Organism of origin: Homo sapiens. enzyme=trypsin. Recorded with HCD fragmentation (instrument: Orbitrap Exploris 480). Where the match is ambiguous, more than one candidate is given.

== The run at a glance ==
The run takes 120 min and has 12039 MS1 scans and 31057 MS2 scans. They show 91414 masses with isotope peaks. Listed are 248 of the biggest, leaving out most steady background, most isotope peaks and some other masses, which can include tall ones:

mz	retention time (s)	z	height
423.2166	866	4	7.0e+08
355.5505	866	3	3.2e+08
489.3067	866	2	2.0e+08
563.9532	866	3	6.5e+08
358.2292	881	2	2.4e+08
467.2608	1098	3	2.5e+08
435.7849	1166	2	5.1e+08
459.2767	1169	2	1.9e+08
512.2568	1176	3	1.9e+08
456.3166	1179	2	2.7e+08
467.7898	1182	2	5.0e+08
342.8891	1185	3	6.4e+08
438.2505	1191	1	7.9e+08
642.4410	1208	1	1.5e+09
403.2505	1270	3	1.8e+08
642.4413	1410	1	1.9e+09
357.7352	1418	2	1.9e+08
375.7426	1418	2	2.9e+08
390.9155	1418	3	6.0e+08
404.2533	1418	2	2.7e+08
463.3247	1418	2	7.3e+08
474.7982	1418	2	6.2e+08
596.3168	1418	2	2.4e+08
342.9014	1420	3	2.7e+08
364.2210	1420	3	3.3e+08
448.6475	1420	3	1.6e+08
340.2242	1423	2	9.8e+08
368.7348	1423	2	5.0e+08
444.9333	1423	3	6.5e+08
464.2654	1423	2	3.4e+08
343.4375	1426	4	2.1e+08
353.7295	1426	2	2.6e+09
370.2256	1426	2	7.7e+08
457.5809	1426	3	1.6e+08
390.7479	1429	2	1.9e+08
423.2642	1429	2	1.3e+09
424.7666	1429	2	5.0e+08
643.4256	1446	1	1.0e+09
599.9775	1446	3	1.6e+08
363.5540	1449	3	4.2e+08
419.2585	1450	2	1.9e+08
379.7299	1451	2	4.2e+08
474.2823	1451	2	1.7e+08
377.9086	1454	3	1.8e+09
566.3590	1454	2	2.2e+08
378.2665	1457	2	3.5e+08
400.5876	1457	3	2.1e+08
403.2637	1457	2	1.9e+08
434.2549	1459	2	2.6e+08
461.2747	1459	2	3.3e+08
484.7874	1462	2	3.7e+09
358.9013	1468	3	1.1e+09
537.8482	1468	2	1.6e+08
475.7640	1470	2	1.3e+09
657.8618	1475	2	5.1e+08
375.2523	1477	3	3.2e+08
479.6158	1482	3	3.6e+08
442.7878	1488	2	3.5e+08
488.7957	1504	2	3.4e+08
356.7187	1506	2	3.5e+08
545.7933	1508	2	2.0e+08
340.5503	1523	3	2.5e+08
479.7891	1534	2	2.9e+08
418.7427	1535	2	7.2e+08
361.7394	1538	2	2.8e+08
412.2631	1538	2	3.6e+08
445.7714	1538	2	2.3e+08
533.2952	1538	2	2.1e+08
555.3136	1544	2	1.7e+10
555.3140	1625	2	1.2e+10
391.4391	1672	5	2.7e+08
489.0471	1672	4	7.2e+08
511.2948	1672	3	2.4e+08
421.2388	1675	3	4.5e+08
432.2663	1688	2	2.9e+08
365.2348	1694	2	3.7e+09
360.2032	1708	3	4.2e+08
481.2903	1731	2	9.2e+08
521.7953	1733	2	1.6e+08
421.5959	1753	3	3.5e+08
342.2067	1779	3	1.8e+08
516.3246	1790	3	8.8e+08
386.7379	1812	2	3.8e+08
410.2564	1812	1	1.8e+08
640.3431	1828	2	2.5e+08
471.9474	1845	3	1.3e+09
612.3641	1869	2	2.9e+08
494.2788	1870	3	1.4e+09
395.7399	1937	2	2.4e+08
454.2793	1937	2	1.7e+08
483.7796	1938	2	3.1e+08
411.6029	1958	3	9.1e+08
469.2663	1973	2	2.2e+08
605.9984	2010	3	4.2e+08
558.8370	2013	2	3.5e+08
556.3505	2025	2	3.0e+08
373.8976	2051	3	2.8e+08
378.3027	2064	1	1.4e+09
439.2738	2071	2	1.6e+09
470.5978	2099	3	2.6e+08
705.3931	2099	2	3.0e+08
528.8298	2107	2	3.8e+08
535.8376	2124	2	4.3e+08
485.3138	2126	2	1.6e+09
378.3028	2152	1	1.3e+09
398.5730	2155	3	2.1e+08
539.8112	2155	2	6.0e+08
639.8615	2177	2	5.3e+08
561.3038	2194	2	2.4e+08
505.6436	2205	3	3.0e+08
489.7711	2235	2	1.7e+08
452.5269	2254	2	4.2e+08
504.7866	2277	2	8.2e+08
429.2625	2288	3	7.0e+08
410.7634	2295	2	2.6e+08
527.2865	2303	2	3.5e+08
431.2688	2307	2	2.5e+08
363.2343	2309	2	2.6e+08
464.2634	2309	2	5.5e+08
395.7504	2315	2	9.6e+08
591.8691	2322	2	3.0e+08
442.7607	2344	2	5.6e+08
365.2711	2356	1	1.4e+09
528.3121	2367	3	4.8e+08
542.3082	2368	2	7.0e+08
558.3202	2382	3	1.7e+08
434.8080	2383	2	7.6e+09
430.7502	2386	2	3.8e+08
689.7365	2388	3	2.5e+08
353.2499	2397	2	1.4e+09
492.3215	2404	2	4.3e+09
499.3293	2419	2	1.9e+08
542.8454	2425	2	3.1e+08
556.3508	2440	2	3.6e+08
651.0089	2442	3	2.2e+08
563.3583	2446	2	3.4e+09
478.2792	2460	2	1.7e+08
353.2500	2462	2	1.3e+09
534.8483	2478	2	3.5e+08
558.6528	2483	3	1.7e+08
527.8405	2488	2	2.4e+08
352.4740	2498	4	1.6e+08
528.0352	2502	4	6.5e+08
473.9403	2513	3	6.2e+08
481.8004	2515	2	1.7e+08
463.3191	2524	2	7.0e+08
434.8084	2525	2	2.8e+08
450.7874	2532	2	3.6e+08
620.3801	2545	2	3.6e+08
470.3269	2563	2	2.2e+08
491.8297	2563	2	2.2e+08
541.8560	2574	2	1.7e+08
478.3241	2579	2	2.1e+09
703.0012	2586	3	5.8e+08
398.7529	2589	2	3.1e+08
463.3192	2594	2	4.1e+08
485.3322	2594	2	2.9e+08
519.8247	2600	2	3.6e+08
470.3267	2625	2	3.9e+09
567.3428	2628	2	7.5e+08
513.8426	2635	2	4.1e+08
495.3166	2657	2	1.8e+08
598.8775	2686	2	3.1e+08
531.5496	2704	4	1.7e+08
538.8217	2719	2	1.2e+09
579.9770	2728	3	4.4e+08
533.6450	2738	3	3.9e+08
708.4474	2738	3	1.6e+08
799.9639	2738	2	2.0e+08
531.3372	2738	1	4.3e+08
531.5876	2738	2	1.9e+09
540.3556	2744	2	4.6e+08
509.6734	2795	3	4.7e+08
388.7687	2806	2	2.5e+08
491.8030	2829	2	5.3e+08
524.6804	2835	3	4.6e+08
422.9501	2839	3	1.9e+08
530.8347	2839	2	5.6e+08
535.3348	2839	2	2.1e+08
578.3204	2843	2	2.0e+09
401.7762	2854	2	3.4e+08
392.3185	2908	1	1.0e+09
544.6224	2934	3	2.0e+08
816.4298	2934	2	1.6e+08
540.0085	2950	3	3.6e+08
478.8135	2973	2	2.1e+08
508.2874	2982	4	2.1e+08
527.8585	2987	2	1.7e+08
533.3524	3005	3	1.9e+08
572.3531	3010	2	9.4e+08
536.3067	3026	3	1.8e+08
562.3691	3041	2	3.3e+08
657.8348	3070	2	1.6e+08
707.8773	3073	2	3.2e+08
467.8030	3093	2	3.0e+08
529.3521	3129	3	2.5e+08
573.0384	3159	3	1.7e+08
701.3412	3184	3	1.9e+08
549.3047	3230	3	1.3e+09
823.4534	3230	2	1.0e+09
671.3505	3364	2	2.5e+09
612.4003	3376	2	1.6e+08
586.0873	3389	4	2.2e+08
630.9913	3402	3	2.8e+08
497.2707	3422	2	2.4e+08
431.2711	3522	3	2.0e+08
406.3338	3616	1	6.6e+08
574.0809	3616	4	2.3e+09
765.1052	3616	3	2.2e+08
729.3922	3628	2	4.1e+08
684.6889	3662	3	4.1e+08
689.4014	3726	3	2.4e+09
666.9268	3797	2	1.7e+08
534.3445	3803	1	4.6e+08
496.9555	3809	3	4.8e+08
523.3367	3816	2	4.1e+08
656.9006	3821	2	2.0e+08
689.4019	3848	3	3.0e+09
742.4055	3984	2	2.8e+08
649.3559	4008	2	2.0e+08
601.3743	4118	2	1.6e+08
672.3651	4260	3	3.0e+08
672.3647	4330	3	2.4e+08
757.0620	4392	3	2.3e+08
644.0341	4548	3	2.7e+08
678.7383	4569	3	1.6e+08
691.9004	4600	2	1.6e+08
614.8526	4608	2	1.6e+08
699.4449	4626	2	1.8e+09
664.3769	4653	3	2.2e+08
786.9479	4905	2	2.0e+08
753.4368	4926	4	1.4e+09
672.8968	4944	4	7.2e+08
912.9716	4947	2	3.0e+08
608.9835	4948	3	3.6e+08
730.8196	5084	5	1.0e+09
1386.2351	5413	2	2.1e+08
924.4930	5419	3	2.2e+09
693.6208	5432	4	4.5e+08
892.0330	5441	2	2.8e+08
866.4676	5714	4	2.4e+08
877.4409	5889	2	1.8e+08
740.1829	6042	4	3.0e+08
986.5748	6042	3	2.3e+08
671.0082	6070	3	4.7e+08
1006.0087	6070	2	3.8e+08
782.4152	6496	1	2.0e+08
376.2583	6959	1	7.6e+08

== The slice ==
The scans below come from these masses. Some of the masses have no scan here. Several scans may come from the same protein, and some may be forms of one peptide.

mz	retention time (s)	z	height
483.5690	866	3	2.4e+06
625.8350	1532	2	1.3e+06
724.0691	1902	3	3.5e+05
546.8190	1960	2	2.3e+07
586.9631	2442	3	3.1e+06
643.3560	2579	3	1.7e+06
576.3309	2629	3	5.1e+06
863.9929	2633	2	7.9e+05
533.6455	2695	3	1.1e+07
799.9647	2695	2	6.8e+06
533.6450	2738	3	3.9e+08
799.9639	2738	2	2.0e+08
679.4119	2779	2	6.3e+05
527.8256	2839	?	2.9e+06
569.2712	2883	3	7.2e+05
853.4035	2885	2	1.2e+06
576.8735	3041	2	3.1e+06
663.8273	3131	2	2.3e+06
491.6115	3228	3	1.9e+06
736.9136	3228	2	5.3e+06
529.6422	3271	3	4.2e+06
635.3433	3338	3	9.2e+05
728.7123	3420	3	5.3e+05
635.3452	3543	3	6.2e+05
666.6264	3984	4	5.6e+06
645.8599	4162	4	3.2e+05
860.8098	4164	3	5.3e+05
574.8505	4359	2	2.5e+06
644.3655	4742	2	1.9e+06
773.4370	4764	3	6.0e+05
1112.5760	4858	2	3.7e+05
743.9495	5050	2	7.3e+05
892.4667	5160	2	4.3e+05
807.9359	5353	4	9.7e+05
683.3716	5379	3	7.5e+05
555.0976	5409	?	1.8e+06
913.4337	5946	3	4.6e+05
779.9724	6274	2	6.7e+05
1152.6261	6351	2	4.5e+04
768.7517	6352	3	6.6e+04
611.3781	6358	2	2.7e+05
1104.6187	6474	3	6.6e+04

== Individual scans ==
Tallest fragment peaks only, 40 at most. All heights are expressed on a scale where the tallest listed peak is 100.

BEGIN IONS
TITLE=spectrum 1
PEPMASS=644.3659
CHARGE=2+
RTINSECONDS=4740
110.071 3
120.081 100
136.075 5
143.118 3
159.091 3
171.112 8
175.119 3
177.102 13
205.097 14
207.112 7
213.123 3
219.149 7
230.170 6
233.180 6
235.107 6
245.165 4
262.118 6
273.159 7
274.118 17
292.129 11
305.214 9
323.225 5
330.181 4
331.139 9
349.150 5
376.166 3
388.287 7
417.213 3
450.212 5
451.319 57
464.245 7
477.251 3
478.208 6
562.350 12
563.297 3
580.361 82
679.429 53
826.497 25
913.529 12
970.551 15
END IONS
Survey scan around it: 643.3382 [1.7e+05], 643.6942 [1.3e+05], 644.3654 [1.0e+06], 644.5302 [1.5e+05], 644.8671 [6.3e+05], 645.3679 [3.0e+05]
Explained peaks: 451.319 (y1) | 580.361 (y2) | 679.429 (y3) | 826.497 (y4) | 913.529 (y5) | 970.551 (y6) | 171.112 (b2) | 562.350 (y2-H2O) | 143.118 (a2) | 177.102 (int(GF-CO)) | 205.097 (int(GF)) | 207.112 (int(SF-CO)) | 235.107 (int(SF)) | 262.118 (int(GFG)) | 274.118 (int(FGS-H2O)) | 292.129 (int(FGS)) | 349.150 (int(GFGS)) | 120.081 (imm. F) | 305.214 (cleaved tag)
Best match: IGFGSFVEK[TMTpro]
Chance of being right: 0.50
Other candidates: LGFGSFVEK[TMTpro] (confidence 0.50)
These differ only by I and L, which have the same mass.

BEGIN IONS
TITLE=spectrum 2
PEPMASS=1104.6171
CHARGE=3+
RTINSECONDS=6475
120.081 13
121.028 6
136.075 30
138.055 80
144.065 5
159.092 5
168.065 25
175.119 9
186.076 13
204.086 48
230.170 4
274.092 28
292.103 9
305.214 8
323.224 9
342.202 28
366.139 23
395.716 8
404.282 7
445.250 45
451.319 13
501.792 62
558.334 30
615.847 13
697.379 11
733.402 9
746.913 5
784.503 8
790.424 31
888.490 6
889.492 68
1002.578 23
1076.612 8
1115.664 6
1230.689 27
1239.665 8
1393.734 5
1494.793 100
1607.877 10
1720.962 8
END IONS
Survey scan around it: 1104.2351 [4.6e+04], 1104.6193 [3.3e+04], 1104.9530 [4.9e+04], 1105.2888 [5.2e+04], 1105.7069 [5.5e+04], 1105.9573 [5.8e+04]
Explained peaks: 175.119 (y1) | 784.503 (y7) | 1076.612 (y9) | 1239.665 (y10) | 1494.793 (y13) | 1607.877 (y14) | 1720.962 (y15) | 404.282 (b1) | 733.402 (b4) | 790.424 (b5) | 889.492 (b6) | 1002.578 (b7) | 1115.664 (b8) | 1230.689 (b9) | 342.202 (int(LLD)) | 136.075 (imm. Y) | 305.214 (cleaved tag)
Best match: [TMTpro]-VEAEGVLLDYVVLLPSAYYEAALLQLR
Chance of being right: 0.99

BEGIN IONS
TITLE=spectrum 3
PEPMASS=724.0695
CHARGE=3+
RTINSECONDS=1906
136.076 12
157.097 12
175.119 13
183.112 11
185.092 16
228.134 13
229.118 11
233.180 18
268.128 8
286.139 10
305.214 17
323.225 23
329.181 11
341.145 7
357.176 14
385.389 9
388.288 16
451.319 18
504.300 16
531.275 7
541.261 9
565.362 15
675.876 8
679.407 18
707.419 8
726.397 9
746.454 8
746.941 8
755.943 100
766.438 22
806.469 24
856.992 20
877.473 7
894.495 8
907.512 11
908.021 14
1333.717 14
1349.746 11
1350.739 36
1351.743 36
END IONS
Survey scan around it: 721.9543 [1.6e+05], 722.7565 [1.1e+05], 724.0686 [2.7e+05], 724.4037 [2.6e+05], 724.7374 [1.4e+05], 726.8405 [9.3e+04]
Explained peaks: 451.319 (y1) | 565.362 (y2) | 679.407 (y3) | 766.438 (y4) | 894.495 (y5) | 707.419 (y7^2) | 755.943 (y8^2) | 806.469 (y9^2) | 856.992 (y10^2) | 907.512 (y11^2) | 228.134 (b3) | 357.176 (b4) | 877.473 (y5-NH3) | 746.941 (y8-H2O^2) | 541.261 (b6-H2O) | 329.181 (a4) | 157.097 (int(GV)) | 185.092 (int(PS)) | 229.118 (int(VE)) | 268.128 (int(GVE-H2O)) | 286.139 (int(GVE)) | 305.214 (cleaved tag) | 908.021 (y11^2 M+1)
Best match: AGVETTTPSK[TMTpro]QSNNK[TMTpro]
Chance of being right: 0.99

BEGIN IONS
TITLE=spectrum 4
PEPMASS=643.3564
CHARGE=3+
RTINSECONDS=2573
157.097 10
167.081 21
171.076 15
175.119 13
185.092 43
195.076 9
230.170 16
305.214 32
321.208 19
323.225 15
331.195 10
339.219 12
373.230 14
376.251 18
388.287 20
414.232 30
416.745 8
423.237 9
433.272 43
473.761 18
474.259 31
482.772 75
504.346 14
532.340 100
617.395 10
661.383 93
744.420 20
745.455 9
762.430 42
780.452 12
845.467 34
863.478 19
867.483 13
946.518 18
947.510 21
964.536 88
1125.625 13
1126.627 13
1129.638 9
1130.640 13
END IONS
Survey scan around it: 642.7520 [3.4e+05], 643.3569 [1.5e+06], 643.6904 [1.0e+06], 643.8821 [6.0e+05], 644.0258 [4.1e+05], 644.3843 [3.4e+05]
Explained peaks: 780.452 (y4) | 867.483 (y5) | 482.772 (y6^2) | 376.251 (b1) | 433.272 (b2) | 532.340 (b3) | 661.383 (b4) | 762.430 (b5) | 863.478 (b6) | 947.510 (y6-NH3) | 473.761 (y6-H2O^2) | 474.259 (y6-NH3^2) | 744.420 (b5-H2O) | 845.467 (b6-H2O) | 946.518 (b7-H2O) | 504.346 (a3) | 964.536 (precursor^2) | 157.097 (int(GV)) | 167.081 (int(PS-H2O)) | 185.092 (int(PS)) | 617.395 (int(PSK[TMTpro])) | 745.455 (int(PSK[TMTpro]Q)) | 305.214 (cleaved tag)
Best match: [TMTpro]-AGVETTTPSK[TMTpro]QSN
Chance of being right: 0.99

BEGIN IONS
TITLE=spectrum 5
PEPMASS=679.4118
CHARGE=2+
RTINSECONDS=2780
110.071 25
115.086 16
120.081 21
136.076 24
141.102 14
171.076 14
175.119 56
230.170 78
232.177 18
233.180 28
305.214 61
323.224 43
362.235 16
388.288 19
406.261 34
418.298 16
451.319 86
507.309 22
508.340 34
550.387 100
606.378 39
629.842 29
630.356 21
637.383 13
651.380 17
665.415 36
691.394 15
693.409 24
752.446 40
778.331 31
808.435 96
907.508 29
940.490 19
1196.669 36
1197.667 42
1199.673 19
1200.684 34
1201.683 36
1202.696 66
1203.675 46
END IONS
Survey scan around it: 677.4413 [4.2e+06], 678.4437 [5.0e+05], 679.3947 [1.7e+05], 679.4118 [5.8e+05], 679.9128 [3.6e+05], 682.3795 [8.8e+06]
Explained peaks: 451.319 (y1) | 550.387 (y2) | 665.415 (y3) | 752.446 (y4) | 406.261 (b1) | 507.309 (b2) | 606.378 (b3) | 693.409 (b4) | 808.435 (b5) | 907.508 (b6) | 305.214 (cleaved tag)
Best match: [TMTpro]-TTVSN[Deamidated]VK[TMTpro]
Chance of being right: 0.99

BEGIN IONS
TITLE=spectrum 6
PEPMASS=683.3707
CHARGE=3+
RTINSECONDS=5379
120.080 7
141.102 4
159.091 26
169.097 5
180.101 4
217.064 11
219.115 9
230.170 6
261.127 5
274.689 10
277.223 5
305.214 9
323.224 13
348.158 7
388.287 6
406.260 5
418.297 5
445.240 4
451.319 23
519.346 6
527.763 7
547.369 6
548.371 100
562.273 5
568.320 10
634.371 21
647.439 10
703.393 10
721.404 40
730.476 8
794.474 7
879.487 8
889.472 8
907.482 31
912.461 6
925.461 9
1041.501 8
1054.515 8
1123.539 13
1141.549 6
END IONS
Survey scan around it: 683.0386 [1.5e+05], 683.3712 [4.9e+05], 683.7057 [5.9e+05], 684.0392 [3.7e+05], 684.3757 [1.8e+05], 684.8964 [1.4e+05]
Explained peaks: 451.319 (y1) | 548.371 (y2) | 274.689 (y2^2) | 647.439 (y3) | 794.474 (y4) | 406.260 (b1) | 519.346 (b2) | 634.371 (b3) | 721.404 (b4) | 907.482 (b5) | 1054.515 (b6) | 1141.549 (b7) | 730.476 (y4-CH4SO) | 703.393 (b4-H2O) | 889.472 (b5-H2O) | 1123.539 (b7-H2O) | 879.487 (a5) | 261.127 (int(IM[Oxidation])) | 348.158 (int(M[Oxidation]SI)) | 159.091 (imm. W) | 305.214 (cleaved tag)
Best match: [TMTpro]-TIDSWM[Oxidation]SIM[Oxidation]VPK[TMTpro]
Chance of being right: 0.99

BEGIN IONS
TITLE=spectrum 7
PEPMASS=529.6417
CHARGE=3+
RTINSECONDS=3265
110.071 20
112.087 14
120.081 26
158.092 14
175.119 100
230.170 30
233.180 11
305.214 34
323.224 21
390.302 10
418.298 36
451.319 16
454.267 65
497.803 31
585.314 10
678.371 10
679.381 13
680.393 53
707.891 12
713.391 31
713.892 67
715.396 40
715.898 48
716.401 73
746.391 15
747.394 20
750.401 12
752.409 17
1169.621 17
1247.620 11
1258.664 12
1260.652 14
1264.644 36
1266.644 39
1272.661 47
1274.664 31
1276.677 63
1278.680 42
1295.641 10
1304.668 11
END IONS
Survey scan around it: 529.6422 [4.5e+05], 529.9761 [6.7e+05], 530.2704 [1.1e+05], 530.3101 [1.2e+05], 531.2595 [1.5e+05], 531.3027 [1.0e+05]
Explained peaks: 175.119 (y1) | 454.267 (y5^2) | 1169.621 (y7) | 585.314 (y7^2) | 418.298 (b1) | 680.393 (b3) | 158.092 (y1-NH3) | 390.302 (a1) | 112.087 (imm. R-NH3) | 120.081 (imm. F) | 305.214 (cleaved tag)
Best match: [TMTpro]-LFDANK[TMTpro]DR
Chance of being right: 0.90

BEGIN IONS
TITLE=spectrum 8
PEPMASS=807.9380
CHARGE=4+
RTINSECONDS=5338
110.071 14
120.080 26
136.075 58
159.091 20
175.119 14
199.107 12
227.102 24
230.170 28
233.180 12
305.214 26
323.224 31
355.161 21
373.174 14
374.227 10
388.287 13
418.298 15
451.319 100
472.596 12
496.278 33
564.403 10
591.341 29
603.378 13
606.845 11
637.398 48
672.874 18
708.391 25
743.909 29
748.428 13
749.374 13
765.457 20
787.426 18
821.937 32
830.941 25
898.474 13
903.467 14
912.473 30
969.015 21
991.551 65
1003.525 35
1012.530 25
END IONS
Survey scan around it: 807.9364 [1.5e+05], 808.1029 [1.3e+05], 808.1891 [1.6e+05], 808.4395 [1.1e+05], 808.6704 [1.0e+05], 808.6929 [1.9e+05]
Explained peaks: 451.319 (y1) | 637.398 (y2) | 765.457 (y3) | 991.551 (y5) | 496.278 (y5^2) | 749.374 (b4) | 591.341 (b5^2) | 672.874 (b6^2) | 708.391 (b7^2) | 743.909 (b8^2) | 787.426 (b9^2) | 830.941 (b10^2) | 912.473 (b11^2) | 969.015 (b12^2) | 1012.530 (b13^2) | 748.428 (y3-NH3) | 898.474 (y13-H2O^2) | 821.937 (b10-H2O^2) | 903.467 (b11-H2O^2) | 1003.525 (b13-H2O^2) | 199.107 (int(TP)) | 227.102 (int(PE)) | 355.161 (int(PEQ)) | 136.075 (imm. Y) | 159.091 (imm. W) | 305.214 (cleaved tag)
Best match: [TMTpro]-QSNN[Deamidated]K[TMTpro]YAASSYLSLTPEQWK[TMTpro]
Chance of being right: 0.35
Other candidates: [TMTpro]-Q[Deamidated]SNNK[TMTpro]YAASSYLSLTPEQWK[TMTpro] (confidence 0.35); [TMTpro]-QSN[Deamidated]NK[TMTpro]YAASSYLSLTPEQWK[TMTpro] (confidence 0.30)
The site of the modification is ambiguous.

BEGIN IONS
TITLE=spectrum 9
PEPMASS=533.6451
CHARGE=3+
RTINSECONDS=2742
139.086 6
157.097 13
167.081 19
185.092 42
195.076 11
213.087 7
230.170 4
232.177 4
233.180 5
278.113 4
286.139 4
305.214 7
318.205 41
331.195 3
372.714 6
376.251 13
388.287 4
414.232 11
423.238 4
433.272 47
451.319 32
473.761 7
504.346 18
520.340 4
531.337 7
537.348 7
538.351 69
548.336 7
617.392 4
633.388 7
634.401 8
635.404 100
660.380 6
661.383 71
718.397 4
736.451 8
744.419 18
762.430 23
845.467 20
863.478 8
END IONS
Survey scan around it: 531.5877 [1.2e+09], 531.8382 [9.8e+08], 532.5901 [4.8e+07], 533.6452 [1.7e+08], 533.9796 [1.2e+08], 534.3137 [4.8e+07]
Relative to scan 4, the neutral mass is about 329.13 Da lighter. Shared peaks include that scan's b1, b2, b4, b5 and b6. Shifted by that mass, divided by the ion's charge: scan 4's y4 to 451.319 (y1 here), y5 to 538.351 (y2 here), y6^2 to 318.205 (y3^2 here).
Explained peaks: 451.319 (y1) | 538.351 (y2) | 635.404 (y3) | 318.205 (y3^2) | 736.451 (y4) | 376.251 (b1) | 433.272 (b2) | 661.383 (b4) | 762.430 (b5) | 863.478 (b6) | 520.340 (y2-H2O) | 617.392 (y3-H2O) | 744.419 (b5-H2O) | 845.467 (b6-H2O) | 504.346 (a3) | 633.388 (a4) | 157.097 (int(GV)) | 167.081 (int(PS-H2O)) | 185.092 (int(PS)) | 286.139 (int(GVE)) | 305.214 (cleaved tag)
Best match: [TMTpro]-AGVETTTPSK[TMTpro]
Chance of being right: 0.99

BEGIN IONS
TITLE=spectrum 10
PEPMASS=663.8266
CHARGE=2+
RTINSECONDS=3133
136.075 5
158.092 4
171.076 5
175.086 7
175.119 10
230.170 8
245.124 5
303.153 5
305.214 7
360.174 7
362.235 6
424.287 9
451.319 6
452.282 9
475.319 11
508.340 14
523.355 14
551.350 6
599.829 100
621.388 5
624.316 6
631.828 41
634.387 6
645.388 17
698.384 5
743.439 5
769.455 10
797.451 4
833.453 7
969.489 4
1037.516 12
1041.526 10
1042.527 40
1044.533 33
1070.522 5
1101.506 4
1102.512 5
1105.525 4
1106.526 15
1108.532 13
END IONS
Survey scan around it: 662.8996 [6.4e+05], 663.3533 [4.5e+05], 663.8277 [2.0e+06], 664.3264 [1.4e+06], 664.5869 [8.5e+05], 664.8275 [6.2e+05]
Explained peaks: 175.119 (y1) | 452.282 (b1) | 551.350 (b2) | 698.384 (b3) | 158.092 (y1-NH3) | 245.124 (y2-NH3) | 634.387 (b3-CH4SO) | 797.451 (b4-CH4SO) | 424.287 (a1) | 523.355 (a2) | 631.828 (precursor-CH4SO^2) | 136.075 (imm. Y) | 305.214 (cleaved tag)
Best match: [TMTpro]-FVM[Oxidation]YM[Oxidation]GSR
Chance of being right: 0.90

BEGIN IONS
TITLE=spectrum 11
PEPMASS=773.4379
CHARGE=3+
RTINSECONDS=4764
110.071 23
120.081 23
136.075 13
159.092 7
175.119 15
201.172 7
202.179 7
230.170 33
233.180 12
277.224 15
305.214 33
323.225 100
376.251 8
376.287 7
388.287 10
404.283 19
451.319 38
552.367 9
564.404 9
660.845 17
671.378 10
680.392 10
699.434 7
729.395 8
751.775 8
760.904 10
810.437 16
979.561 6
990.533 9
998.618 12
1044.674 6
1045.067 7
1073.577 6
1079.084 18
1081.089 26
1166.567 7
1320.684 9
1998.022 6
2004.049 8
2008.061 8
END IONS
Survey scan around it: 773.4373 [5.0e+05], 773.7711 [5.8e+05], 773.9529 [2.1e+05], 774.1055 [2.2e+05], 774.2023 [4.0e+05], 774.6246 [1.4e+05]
Explained peaks: 451.319 (y1) | 552.367 (y2) | 699.434 (y3) | 998.618 (y6) | 404.283 (b1) | 680.392 (b3) | 1320.684 (b9) | 660.845 (b9^2) | 760.904 (b11^2) | 810.437 (b12^2) | 990.533 (b6-NH3) | 376.287 (a1) | 120.081 (imm. F) | 305.214 (cleaved tag)
Best match: [TMTpro]-VFEGNRPTN[Deamidated]SIVFTK[TMTpro]
Chance of being right: 0.90
Other candidates: [TMTpro]-VFEGN[Deamidated]RPTNSIVFTK[TMTpro] (confidence 0.05)
The site of the modification is ambiguous.

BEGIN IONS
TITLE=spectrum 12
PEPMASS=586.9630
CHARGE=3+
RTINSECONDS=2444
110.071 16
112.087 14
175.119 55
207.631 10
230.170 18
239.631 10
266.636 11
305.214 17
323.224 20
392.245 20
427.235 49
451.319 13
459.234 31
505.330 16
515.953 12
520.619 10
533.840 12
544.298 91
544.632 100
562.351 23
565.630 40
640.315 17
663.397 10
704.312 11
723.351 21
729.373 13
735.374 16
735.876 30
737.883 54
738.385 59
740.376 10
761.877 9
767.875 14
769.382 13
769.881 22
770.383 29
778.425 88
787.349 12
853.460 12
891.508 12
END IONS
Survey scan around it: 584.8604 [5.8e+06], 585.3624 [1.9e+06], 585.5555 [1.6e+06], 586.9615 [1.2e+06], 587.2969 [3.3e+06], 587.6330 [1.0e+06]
Explained peaks: 175.119 (y1) | 239.631 (y3^2) | 392.245 (b1) | 505.330 (b2) | 562.351 (b3) | 663.397 (b4) | 778.425 (b5) | 891.508 (b6) | 207.631 (y3-CH4SO^2) | 704.312 (y5-NH3) | 565.630 (precursor-CH4SO^3) | 112.087 (imm. R-NH3) | 305.214 (cleaved tag)
Best match: [TMTpro]-SLGTDLM[Oxidation]NEM[Oxidation]RR
Chance of being right: 0.99

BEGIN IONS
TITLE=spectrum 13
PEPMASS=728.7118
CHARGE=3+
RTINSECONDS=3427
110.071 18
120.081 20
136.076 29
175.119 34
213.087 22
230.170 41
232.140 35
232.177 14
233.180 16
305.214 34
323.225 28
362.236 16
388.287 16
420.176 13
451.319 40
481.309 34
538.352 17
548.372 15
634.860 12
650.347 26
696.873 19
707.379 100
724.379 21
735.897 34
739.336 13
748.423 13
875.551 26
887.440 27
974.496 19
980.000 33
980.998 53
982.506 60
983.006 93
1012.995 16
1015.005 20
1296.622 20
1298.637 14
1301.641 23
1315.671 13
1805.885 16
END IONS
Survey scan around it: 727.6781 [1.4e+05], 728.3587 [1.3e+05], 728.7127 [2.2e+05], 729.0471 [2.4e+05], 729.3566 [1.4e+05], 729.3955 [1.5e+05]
Explained peaks: 175.119 (y1) | 232.140 (y2) | 739.336 (y6) | 707.379 (y9^2) | 735.897 (y10^2) | 650.347 (b3-CH4SO) | 1315.671 (b6-NH3) | 120.081 (imm. F) | 136.076 (imm. Y) | 305.214 (cleaved tag)
Best match: [TMTpro]-M[Oxidation]FN[Deamidated]GEK[TMTpro]INYTEGR
Chance of being right: 0.40

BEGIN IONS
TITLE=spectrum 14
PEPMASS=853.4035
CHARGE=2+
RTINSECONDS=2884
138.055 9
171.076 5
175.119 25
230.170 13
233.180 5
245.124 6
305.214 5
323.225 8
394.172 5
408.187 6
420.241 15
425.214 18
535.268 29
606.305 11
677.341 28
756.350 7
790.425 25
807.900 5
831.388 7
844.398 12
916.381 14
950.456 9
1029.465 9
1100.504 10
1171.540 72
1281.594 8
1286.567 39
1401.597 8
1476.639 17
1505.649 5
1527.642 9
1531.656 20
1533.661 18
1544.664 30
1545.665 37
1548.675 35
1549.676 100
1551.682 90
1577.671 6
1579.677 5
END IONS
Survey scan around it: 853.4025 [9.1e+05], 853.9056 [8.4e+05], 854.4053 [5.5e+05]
Explained peaks: 175.119 (y1) | 425.214 (y3) | 756.350 (y6) | 916.381 (y7) | 1029.465 (y8) | 1100.504 (y9) | 1171.540 (y10) | 1286.567 (y11) | 420.241 (b1) | 535.268 (b2) | 606.305 (b3) | 677.341 (b4) | 790.425 (b5) | 950.456 (b6) | 1281.594 (b9) | 245.124 (y2-NH3) | 408.187 (y3-NH3) | 844.398 (precursor-H2O^2) | 305.214 (cleaved tag)
Best match: [TMTpro]-DDAAIC[Carbamidomethyl]TTEYSR
Chance of being right: 0.99

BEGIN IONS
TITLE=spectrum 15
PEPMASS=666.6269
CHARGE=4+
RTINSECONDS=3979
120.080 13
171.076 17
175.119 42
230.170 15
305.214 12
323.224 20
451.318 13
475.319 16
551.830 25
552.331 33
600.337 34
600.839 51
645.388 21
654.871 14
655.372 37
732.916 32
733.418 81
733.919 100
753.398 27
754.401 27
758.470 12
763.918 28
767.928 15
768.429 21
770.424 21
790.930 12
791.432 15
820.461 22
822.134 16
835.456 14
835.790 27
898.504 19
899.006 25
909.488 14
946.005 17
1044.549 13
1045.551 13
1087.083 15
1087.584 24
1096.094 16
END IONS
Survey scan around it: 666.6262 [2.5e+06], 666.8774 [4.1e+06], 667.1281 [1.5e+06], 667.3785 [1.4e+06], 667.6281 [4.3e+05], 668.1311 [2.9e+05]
Explained peaks: 175.119 (y1) | 770.424 (y7) | 654.871 (y13^2) | 732.916 (y15^2) | 475.319 (b2) | 645.388 (b4) | 758.470 (b5) | 600.337 (b9^2) | 753.398 (y7-NH3) | 909.488 (y9-NH3) | 305.214 (cleaved tag)
Best match: [TMTpro]-GLP[Oxidation]GLP[Oxidation]GRDGVP[Oxidation]GLVGVP[Oxidation]GRP[Oxidation]GVR
Chance of being right: 0.40

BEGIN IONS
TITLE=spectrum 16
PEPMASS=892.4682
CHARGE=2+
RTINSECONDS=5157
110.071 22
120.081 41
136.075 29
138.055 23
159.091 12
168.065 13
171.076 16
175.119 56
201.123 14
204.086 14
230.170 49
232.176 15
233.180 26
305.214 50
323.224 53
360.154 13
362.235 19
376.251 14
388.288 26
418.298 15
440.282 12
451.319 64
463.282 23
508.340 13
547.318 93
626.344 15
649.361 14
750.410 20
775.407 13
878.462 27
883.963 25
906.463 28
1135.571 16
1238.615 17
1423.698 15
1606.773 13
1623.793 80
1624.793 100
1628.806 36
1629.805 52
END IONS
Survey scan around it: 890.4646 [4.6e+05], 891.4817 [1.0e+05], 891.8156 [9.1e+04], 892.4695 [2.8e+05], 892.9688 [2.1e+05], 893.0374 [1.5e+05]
Explained peaks: 175.119 (y1) | 547.318 (y5) | 906.463 (y8) | 1135.571 (y10) | 362.235 (b1) | 463.282 (b2) | 649.361 (b3) | 750.410 (b4) | 878.462 (b5) | 360.154 (int(PFD)) | 120.081 (imm. F) | 159.091 (imm. W) | 305.214 (cleaved tag)
Best match: [TMTpro]-GTWTQPFDLASTR
Chance of being right: 0.99

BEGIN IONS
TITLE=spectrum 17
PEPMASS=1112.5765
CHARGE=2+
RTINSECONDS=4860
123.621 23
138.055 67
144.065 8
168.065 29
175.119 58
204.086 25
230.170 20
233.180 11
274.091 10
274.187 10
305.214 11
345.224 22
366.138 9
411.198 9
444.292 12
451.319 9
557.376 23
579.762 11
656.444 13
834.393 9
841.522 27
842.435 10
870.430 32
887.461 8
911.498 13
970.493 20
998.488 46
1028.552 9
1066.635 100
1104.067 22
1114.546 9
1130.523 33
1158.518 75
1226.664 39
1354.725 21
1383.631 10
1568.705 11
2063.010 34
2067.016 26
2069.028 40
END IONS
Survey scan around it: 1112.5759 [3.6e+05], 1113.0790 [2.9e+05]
Explained peaks: 175.119 (y1) | 274.187 (y2) | 345.224 (y3) | 444.292 (y4) | 557.376 (y5) | 656.444 (y6) | 841.522 (y8) | 1066.635 (y10) | 1226.664 (y11) | 1354.725 (y12) | 870.430 (b5) | 998.488 (b6) | 1158.518 (b7) | 1383.631 (b9) | 1568.705 (b11) | 842.435 (a5) | 970.493 (a6) | 1130.523 (a7) | 1104.067 (precursor-NH3^2) | 411.198 (int(PQGQ)) | 305.214 (cleaved tag)
Best match: [TMTpro]-Q[Ammonia-loss]GFSYQC[Carbamidomethyl]PQGQVIVAVR
Chance of being right: 0.60
Other candidates: [TMTpro]-QGFSYQ[Ammonia-loss]C[Carbamidomethyl]PQGQVIVAVR (confidence 0.10)
The site of the modification is ambiguous.

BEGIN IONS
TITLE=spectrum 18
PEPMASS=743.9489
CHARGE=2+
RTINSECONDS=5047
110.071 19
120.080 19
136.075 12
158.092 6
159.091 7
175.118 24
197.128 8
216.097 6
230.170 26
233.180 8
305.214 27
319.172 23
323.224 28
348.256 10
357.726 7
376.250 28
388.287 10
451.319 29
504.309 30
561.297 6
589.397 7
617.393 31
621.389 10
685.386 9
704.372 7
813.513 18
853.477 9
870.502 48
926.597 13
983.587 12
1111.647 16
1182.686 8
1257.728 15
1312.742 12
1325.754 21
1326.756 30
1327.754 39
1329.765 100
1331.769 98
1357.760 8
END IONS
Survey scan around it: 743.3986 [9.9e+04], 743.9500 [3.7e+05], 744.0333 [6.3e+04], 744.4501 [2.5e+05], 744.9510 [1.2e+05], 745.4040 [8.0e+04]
Explained peaks: 175.118 (y1) | 319.172 (y3) | 561.297 (y5) | 870.502 (y8) | 983.587 (y9) | 1111.647 (y10) | 376.250 (b1) | 504.309 (b2) | 617.393 (b3) | 813.513 (b5) | 926.597 (b6) | 158.092 (y1-NH3) | 853.477 (y8-NH3) | 348.256 (a1) | 589.397 (a3) | 305.214 (cleaved tag)
Best match: [TMTpro]-AQLPVLLQ[Deamidated]SGR
Chance of being right: 0.98

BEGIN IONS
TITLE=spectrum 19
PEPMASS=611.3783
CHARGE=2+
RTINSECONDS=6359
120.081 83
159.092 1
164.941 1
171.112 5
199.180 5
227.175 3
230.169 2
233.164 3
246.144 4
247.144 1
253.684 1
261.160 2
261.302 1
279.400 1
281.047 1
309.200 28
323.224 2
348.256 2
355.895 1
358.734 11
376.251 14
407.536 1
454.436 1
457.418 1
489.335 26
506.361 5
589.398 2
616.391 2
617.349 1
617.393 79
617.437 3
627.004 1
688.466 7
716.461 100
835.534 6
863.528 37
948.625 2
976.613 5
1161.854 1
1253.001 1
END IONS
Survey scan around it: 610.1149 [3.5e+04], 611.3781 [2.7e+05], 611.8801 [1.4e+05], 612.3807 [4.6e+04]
Explained peaks: 246.144 (y3) | 376.251 (b1) | 489.335 (b2) | 617.393 (b3) | 716.461 (b4) | 863.528 (b5) | 976.613 (b6) | 348.256 (a1) | 589.398 (a3) | 688.466 (a4) | 835.534 (a5) | 171.112 (int(LG)) | 199.180 (int(LL-CO)) | 227.175 (int(LL)) | 233.164 (int(FL-CO)) | 247.144 (int(VF)) | 261.160 (int(FL)) | 120.081 (imm. F)
Best match: [TMTpro]-AIQVFLLGG
Chance of being right: 0.99

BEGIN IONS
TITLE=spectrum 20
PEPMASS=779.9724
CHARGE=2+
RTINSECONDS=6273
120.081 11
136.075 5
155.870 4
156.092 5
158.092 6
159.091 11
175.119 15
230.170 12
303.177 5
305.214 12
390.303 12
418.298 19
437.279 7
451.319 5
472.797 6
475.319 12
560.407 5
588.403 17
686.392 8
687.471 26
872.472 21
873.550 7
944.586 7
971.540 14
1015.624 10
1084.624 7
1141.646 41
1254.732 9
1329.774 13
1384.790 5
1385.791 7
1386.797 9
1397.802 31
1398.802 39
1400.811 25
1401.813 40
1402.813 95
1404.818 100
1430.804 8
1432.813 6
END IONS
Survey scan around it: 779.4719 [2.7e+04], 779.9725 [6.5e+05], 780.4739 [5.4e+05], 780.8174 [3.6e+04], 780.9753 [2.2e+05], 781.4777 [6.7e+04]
Explained peaks: 175.119 (y1) | 303.177 (y3) | 686.392 (y7) | 872.472 (y8) | 971.540 (y9) | 1084.624 (y10) | 1141.646 (y11) | 418.298 (b1) | 475.319 (b2) | 588.403 (b3) | 687.471 (b4) | 873.550 (b5) | 944.586 (b6) | 1015.624 (b7) | 158.092 (y1-NH3) | 390.303 (a1) | 560.407 (a3) | 159.091 (imm. W) | 305.214 (cleaved tag)
Best match: [TMTpro]-LGLVWAALQGAR
Chance of being right: 0.99

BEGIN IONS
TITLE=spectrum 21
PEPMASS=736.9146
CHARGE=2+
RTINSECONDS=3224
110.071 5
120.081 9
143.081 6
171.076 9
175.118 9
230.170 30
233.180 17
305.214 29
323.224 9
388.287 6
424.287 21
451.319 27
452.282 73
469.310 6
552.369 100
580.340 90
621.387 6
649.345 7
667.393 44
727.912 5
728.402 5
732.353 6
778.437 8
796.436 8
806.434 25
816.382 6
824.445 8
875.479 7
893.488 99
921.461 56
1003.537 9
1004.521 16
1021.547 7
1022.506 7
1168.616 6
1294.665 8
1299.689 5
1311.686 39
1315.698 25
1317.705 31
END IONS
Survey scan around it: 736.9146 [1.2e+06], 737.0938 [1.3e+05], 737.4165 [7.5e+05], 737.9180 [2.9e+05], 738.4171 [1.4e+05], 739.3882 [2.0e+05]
Explained peaks: 451.319 (y1) | 552.369 (y2) | 667.393 (y3) | 796.436 (y4) | 893.488 (y5) | 1021.547 (y6) | 452.282 (b1) | 580.340 (b2) | 806.434 (b4) | 921.461 (b5) | 1022.506 (b6) | 875.479 (y5-H2O) | 1003.537 (y6-H2O) | 424.287 (a1) | 778.437 (a4) | 727.912 (precursor-H2O^2) | 728.402 (precursor-NH3^2) | 120.081 (imm. F) | 305.214 (cleaved tag)
Best match: [TMTpro]-FQPEN[Deamidated]TK[TMTpro]
Chance of being right: 0.99

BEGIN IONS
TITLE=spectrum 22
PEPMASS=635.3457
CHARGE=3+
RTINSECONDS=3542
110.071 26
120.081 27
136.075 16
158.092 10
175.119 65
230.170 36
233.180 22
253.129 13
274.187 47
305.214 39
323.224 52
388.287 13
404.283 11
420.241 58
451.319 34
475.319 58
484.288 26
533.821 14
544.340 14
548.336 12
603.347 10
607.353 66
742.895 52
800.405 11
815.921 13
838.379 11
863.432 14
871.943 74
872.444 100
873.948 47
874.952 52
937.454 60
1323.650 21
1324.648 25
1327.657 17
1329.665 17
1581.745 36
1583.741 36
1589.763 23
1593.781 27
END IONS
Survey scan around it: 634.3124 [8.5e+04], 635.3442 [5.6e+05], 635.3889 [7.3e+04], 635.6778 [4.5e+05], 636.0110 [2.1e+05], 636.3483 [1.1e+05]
Explained peaks: 175.119 (y1) | 274.187 (y2) | 838.379 (y6) | 937.454 (y7) | 742.895 (y9^2) | 420.241 (b1) | 484.288 (b3^2) | 533.821 (b4^2) | 607.353 (b5^2) | 815.921 (b8^2) | 158.092 (y1-NH3) | 120.081 (imm. F) | 305.214 (cleaved tag)
Best match: [TMTpro]-N[Deamidated]K[TMTpro]DVFQC[Carbamidomethyl]EVR
Chance of being right: 0.98

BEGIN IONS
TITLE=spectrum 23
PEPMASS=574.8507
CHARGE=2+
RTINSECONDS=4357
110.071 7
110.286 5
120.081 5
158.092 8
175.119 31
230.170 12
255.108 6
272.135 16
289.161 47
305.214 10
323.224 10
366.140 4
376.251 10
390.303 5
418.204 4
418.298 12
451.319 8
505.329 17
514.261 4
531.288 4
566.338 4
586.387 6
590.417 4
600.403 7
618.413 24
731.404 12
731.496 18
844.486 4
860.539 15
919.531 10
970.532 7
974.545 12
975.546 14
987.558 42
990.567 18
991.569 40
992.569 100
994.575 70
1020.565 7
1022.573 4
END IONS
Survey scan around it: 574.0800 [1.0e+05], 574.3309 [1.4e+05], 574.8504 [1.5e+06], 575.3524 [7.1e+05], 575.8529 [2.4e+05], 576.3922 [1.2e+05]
Explained peaks: 175.119 (y1) | 289.161 (y2) | 418.204 (y3) | 531.288 (y4) | 731.404 (y6) | 418.298 (b1) | 505.329 (b2) | 618.413 (b3) | 731.496 (b4) | 860.539 (b5) | 158.092 (y1-NH3) | 272.135 (y2-NH3) | 514.261 (y4-NH3) | 600.403 (b3-H2O) | 390.303 (a1) | 590.417 (a3) | 566.338 (precursor-NH3^2) | 305.214 (cleaved tag)
Best match: [TMTpro]-LSILENR
Chance of being right: 0.99

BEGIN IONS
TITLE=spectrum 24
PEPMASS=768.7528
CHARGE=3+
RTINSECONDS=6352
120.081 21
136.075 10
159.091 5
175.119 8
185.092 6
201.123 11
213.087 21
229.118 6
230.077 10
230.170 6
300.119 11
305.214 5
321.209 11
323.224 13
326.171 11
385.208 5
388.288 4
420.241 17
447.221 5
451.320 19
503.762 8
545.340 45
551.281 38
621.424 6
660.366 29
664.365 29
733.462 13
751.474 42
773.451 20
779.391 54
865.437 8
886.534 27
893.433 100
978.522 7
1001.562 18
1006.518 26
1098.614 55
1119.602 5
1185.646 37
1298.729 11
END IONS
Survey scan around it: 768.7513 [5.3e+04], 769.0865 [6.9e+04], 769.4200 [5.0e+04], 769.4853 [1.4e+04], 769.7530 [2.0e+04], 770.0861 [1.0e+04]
Explained peaks: 175.119 (y1) | 545.340 (y5) | 660.366 (y6) | 773.451 (y7) | 886.534 (y8) | 1001.562 (y9) | 1098.614 (y10) | 1185.646 (y11) | 1298.729 (y12) | 420.241 (b1) | 551.281 (b2) | 664.365 (b3) | 779.391 (b4) | 893.433 (b5) | 1006.518 (b6) | 1119.602 (b7) | 865.437 (a5) | 978.522 (a6) | 185.092 (int(SP)) | 201.123 (int(LS)) | 213.087 (int(PD)) | 229.118 (int(ID)) | 230.077 (int(DN)) | 300.119 (int(SPD)) | 326.171 (int(PDL)) | 385.208 (int(IDGV)) | 305.214 (cleaved tag)
Best match: [TMTpro]-DMIDNLLSPDLIDGVLTR
Chance of being right: 0.99

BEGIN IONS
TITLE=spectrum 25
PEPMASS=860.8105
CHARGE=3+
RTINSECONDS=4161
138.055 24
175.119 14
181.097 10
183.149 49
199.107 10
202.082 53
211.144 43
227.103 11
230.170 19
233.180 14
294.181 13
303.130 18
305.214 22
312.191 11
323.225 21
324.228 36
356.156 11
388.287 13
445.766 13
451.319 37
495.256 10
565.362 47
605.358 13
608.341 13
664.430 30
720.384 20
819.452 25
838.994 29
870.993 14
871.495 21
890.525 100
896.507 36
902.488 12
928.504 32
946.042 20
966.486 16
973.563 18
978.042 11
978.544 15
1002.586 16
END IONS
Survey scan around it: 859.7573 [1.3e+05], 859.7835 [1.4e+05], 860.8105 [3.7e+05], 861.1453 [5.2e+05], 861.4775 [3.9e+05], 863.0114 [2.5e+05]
Explained peaks: 451.319 (y1) | 565.362 (y2) | 664.430 (y3) | 890.525 (y5) | 445.766 (y5^2) | 870.993 (y10^2) | 928.504 (y11^2) | 978.042 (y12^2) | 202.082 (b2) | 303.130 (b3) | 973.563 (y6-CH4SO) | 838.994 (y10-CH4SO^2) | 896.507 (y11-CH4SO^2) | 946.042 (y12-CH4SO^2) | 495.256 (b5-H2O) | 608.341 (b6-H2O) | 181.097 (int(TP-H2O)) | 183.149 (int(PI-CO)) | 199.107 (int(TP)) | 211.144 (int(PI)) | 227.103 (int(PE)) | 294.181 (int(TPI-H2O)) | 312.191 (int(TPI)) | 324.228 (int(PIL)) | 605.358 (int(DGK[TMTpro])) | 720.384 (int(DGK[TMTpro]D)) | 305.214 (cleaved tag) | 871.495 (y10^2 M+1) | 978.544 (y12^2 M+1)
Best match: SNTPILVDGK[TMTpro]DVM[Oxidation]PEVNK[TMTpro]
Chance of being right: 0.99

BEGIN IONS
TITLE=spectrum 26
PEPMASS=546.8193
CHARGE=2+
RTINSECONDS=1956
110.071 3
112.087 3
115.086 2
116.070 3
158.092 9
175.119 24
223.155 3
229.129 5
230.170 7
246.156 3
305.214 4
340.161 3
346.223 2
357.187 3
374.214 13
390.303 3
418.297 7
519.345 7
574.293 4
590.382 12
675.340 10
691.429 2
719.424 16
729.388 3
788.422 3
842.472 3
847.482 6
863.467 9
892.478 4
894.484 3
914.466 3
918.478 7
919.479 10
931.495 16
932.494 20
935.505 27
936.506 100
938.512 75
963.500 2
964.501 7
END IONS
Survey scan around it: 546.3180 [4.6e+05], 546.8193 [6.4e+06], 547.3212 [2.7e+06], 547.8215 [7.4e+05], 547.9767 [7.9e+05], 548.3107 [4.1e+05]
Explained peaks: 175.119 (y1) | 246.156 (y2) | 374.214 (y3) | 574.293 (y5) | 675.340 (y6) | 418.297 (b1) | 519.345 (b2) | 590.382 (b3) | 719.424 (b4) | 847.482 (b5) | 158.092 (y1-NH3) | 229.129 (y2-NH3) | 357.187 (y3-NH3) | 390.303 (a1) | 691.429 (a4) | 112.087 (imm. R-NH3) | 305.214 (cleaved tag)
Best match: [TMTpro]-LTAEQAR
Chance of being right: 0.99

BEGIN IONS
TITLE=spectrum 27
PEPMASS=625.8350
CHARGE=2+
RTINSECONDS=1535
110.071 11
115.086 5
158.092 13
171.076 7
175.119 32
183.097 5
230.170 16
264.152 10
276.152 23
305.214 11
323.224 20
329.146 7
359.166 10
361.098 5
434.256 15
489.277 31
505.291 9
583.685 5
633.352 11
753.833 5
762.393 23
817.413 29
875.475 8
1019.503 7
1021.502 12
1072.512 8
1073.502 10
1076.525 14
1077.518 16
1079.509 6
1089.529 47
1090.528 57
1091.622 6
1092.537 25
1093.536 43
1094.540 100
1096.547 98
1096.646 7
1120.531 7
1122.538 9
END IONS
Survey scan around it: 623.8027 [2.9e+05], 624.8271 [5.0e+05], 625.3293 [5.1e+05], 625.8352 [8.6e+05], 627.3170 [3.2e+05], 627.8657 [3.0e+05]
Explained peaks: 175.119 (y1) | 489.277 (y4) | 817.413 (y7) | 434.256 (b1) | 505.291 (b2) | 633.352 (b3) | 762.393 (b4) | 875.475 (b5) | 158.092 (y1-NH3) | 359.166 (y3-NH3) | 329.146 (int(AQE)) | 305.214 (cleaved tag)
Best match: [TMTpro]-EAQELNSR
Chance of being right: 0.98

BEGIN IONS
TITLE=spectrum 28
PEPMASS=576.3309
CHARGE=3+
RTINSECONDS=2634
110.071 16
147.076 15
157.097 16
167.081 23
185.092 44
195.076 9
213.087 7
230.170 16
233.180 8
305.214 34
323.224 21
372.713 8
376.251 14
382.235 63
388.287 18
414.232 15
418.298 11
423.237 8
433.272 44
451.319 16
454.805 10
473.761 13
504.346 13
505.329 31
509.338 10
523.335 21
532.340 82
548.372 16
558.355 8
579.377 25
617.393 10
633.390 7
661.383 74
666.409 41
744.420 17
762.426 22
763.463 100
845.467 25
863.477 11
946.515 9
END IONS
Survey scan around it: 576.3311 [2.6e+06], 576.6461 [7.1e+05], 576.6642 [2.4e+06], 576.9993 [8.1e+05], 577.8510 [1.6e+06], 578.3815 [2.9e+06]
Compared with scan 9, the neutral mass is about 128.06 Da heavier. Recurring here: scan 9's b1, b2, b4, b5 and b6. Shifted by that mass, divided by the ion's charge: scan 9's y1 to 579.377 (y2 here), y2 to 666.409 (y3 here), y3 to 763.463 (y4 here), y3^2 to 382.235 (y4^2 here).
Explained peaks: 147.076 (y1) | 579.377 (y2) | 666.409 (y3) | 763.463 (y4) | 382.235 (y4^2) | 376.251 (b1) | 433.272 (b2) | 532.340 (b3) | 661.383 (b4) | 762.426 (b5) | 863.477 (b6) | 744.420 (b5-H2O) | 845.467 (b6-H2O) | 946.515 (b7-H2O) | 504.346 (a3) | 633.390 (a4) | 157.097 (int(GV)) | 167.081 (int(PS-H2O)) | 185.092 (int(PS)) | 617.393 (int(PSK[TMTpro])) | 305.214 (cleaved tag)
Best match: [TMTpro]-AGVETTTPSK[TMTpro]Q
Chance of being right: 0.99

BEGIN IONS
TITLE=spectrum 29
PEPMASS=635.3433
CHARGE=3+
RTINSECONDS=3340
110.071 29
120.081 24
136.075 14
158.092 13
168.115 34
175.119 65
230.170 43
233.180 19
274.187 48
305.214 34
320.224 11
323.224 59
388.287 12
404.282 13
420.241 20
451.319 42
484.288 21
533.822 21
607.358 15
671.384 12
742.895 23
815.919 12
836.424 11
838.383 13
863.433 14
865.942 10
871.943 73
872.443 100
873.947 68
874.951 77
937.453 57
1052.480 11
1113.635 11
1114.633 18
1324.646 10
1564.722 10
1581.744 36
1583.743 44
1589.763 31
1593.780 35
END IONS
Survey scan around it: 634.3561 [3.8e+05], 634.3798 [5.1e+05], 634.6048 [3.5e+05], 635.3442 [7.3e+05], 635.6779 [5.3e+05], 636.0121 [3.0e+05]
Same precursor as scan 22, but 3 min earlier. Shared peaks include that scan's b4^2, b5^2, b8^2, y1, y2, y6, y7 and y9^2.
Explained peaks: 175.119 (y1) | 274.187 (y2) | 838.383 (y6) | 937.453 (y7) | 1052.480 (y8) | 742.895 (y9^2) | 420.241 (b1) | 484.288 (b3^2) | 533.822 (b4^2) | 607.358 (b5^2) | 671.384 (b6^2) | 815.919 (b8^2) | 158.092 (y1-NH3) | 120.081 (imm. F) | 305.214 (cleaved tag)
Best match: [TMTpro]-N[Deamidated]K[TMTpro]DVFQC[Carbamidomethyl]EVR
Chance of being right: 0.99

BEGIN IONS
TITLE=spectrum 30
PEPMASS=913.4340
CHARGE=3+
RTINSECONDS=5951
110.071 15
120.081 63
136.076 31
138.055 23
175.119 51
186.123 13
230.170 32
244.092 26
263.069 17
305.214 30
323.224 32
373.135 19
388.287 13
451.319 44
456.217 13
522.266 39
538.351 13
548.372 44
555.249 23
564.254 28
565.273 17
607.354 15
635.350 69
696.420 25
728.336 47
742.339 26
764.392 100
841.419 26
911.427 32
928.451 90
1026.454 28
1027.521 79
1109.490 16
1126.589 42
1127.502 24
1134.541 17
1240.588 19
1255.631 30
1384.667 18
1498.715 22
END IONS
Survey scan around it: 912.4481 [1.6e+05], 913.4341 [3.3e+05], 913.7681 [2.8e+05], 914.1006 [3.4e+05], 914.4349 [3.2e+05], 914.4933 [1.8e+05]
Explained peaks: 175.119 (y1) | 565.273 (y4) | 728.336 (y5) | 841.419 (y6) | 928.451 (y7) | 1027.521 (y8) | 1126.589 (y9) | 1255.631 (y10) | 1384.667 (y11) | 1498.715 (y12) | 522.266 (b2) | 635.350 (b3) | 764.392 (b4) | 911.427 (b5) | 1026.454 (b6) | 1127.502 (b7) | 1240.588 (b8) | 456.217 (y7-NH3^2) | 1109.490 (b7-H2O) | 607.354 (a3) | 244.092 (int(NE)) | 263.069 (int(M[Oxidation]D)) | 373.135 (int(NEE)) | 120.081 (imm. F) | 136.076 (imm. Y) | 305.214 (cleaved tag)
Best match: [TMTpro]-GC[Carbamidomethyl]IEM[Oxidation]DTLNEEVVSLYNFER
Chance of being right: 0.99

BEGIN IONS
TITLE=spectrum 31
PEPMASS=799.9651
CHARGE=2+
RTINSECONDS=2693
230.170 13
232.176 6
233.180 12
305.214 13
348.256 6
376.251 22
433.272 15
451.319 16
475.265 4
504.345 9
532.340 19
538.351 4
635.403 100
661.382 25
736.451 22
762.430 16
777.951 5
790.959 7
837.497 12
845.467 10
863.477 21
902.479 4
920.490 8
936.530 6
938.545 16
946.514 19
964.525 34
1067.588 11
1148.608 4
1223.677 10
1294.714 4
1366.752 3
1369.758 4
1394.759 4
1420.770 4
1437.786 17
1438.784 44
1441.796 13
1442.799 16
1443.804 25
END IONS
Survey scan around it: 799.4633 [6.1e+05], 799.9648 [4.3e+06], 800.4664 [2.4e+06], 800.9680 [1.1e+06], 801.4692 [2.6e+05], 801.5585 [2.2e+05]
The same neutral mass as scan 9, at another charge. Recurring here: that scan's b2, b4, b5, b6, y1, y2, y3 and y4.
Explained peaks: 451.319 (y1) | 538.351 (y2) | 635.403 (y3) | 736.451 (y4) | 837.497 (y5) | 938.545 (y6) | 1067.588 (y7) | 1223.677 (y9) | 376.251 (b1) | 433.272 (b2) | 532.340 (b3) | 661.382 (b4) | 762.430 (b5) | 863.477 (b6) | 964.525 (b7) | 1148.608 (b9) | 845.467 (b6-H2O) | 946.514 (b7-H2O) | 348.256 (a1) | 504.345 (a3) | 936.530 (a7) | 790.959 (precursor-H2O^2) | 305.214 (cleaved tag)
Best match: [TMTpro]-AGVETTTPSK[TMTpro]
Chance of being right: 0.99

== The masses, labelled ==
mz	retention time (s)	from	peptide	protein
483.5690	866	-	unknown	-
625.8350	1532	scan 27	[TMTpro]-EAQELNSR	LAMA5
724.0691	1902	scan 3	AGVETTTPSK[TMTpro]QSNNK[TMTpro]	IGLC2 (or a close relative)
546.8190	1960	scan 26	[TMTpro]-LTAEQAR	LAMA5
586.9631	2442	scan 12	[TMTpro]-SLGTDLM[Oxidation]NEM[Oxidation]RR	ITGB1
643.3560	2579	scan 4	[TMTpro]-AGVETTTPSK[TMTpro]QSN	IGLC2 (or a close relative)
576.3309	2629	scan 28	[TMTpro]-AGVETTTPSK[TMTpro]Q	IGLC2 (or a close relative)
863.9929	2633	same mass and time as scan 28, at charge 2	[TMTpro]-AGVETTTPSK[TMTpro]Q	IGLC2 (or a close relative)
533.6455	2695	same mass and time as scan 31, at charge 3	[TMTpro]-AGVETTTPSK[TMTpro]	IGLC2 (or a close relative)
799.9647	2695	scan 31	[TMTpro]-AGVETTTPSK[TMTpro]	IGLC2 (or a close relative)
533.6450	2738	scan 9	[TMTpro]-AGVETTTPSK[TMTpro]	IGLC2 (or a close relative)
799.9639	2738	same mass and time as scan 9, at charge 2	[TMTpro]-AGVETTTPSK[TMTpro]	IGLC2 (or a close relative)
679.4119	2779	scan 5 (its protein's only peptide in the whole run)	[TMTpro]-TTVSN[Deamidated]VK[TMTpro]	GPX3 (rests on one peptide)
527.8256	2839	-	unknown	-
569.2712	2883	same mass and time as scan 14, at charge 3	[TMTpro]-DDAAIC[Carbamidomethyl]TTEYSR	LAMA5
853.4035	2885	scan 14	[TMTpro]-DDAAIC[Carbamidomethyl]TTEYSR	LAMA5
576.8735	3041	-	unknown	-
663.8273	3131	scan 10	[TMTpro]-FVM[Oxidation]YM[Oxidation]GSR	LAMA5
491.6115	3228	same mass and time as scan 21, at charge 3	[TMTpro]-FQPEN[Deamidated]TK[TMTpro]	SERPINE2
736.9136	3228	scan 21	[TMTpro]-FQPEN[Deamidated]TK[TMTpro]	SERPINE2
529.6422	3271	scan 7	[TMTpro]-LFDANK[TMTpro]DR	GPI
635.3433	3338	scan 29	[TMTpro]-N[Deamidated]K[TMTpro]DVFQC[Carbamidomethyl]EVR	SERPINE2
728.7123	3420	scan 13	[TMTpro]-M[Oxidation]FN[Deamidated]GEK[TMTpro]INYTEGR (only a guess)	GPI, if the peptide is right
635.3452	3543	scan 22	[TMTpro]-N[Deamidated]K[TMTpro]DVFQC[Carbamidomethyl]EVR	SERPINE2
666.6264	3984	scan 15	[TMTpro]-GLP[Oxidation]GLP[Oxidation]GRDGVP[Oxidation]GLVGVP[Oxidation]GRP[Oxidation]GVR (only a guess)	COL21A1, if the peptide is right
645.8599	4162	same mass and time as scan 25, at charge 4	SNTPILVDGK[TMTpro]DVM[Oxidation]PEVNK[TMTpro]	GPI
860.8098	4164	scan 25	SNTPILVDGK[TMTpro]DVM[Oxidation]PEVNK[TMTpro]	GPI
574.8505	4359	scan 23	[TMTpro]-LSILENR	LAMA5
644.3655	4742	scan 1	IGFGSFVEK[TMTpro] (I or L uncertain)	ITGB1 (or a close relative)
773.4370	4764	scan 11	[TMTpro]-VFEGNRPTN[Deamidated]SIVFTK[TMTpro] (site uncertain)	GPI
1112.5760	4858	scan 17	[TMTpro]-Q[Ammonia-loss]GFSYQC[Carbamidomethyl]PQGQVIVAVR (uncertain)	DPT, if the peptide is right
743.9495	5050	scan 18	[TMTpro]-AQLPVLLQ[Deamidated]SGR	COL21A1
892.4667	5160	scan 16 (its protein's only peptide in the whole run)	[TMTpro]-GTWTQPFDLASTR	SERPINA6 (rests on one peptide)
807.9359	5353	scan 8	[TMTpro]-QSNN[Deamidated]K[TMTpro]YAASSYLSLTPEQWK[TMTpro] (site uncertain)	IGLC2 (or a close relative)
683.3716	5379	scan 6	[TMTpro]-TIDSWM[Oxidation]SIM[Oxidation]VPK[TMTpro]	SERPINE2
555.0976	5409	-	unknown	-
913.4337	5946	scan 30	[TMTpro]-GC[Carbamidomethyl]IEM[Oxidation]DTLNEEVVSLYNFER	LAMA5
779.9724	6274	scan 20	[TMTpro]-LGLVWAALQGAR	LAMA5
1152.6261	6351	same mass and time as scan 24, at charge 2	[TMTpro]-DMIDNLLSPDLIDGVLTR	SERPINE2
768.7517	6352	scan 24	[TMTpro]-DMIDNLLSPDLIDGVLTR	SERPINE2
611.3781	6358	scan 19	[TMTpro]-AIQVFLLGG	LAMA5
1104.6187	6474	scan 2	[TMTpro]-VEAEGVLLDYVVLLPSAYYEAALLQLR	LAMA5

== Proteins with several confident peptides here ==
- Scans 1 and 12: 2 peptides of Integrin beta-1 (ITGB1, P05556). These scans cover residues 164-175 and 182-190 of its 798 residues. 1 of the peptides could also come from a close relative.
- Scans 2, 10, 14, 19, 20, 23, 26, 27 and 30: 9 peptides of Laminin subunit alpha-5 (LAMA5, O15230). These scans cover residues 210-221, 1000-1026, 1175-1181, 2397-2404, 2583-2594, 2697-2703, 2781-2788, 2898-2917 and 3026-3034 of its 3695 residues.
- Scans 3, 4, 8, 9, 28 and 31: 5 peptides of Immunoglobulin lambda constant 2 (IGLC2, P0DOY2). These scans cover residues 51-80 of its 106 residues. Each could also come from a close relative.
- Scans 6, 21, 22, 24 and 29: 4 peptides of Glia-derived nexin (SERPINE2, P07093). These scans cover residues 130-139, 163-180, 197-203 and 276-287 of its 398 residues.
- Scans 7, 11 and 25: 3 peptides of Glucose-6-phosphate isomerase (GPI, P06744). These scans cover residues 29-36, 107-124 and 467-481 of its 558 residues. Scan 13 may belong here too.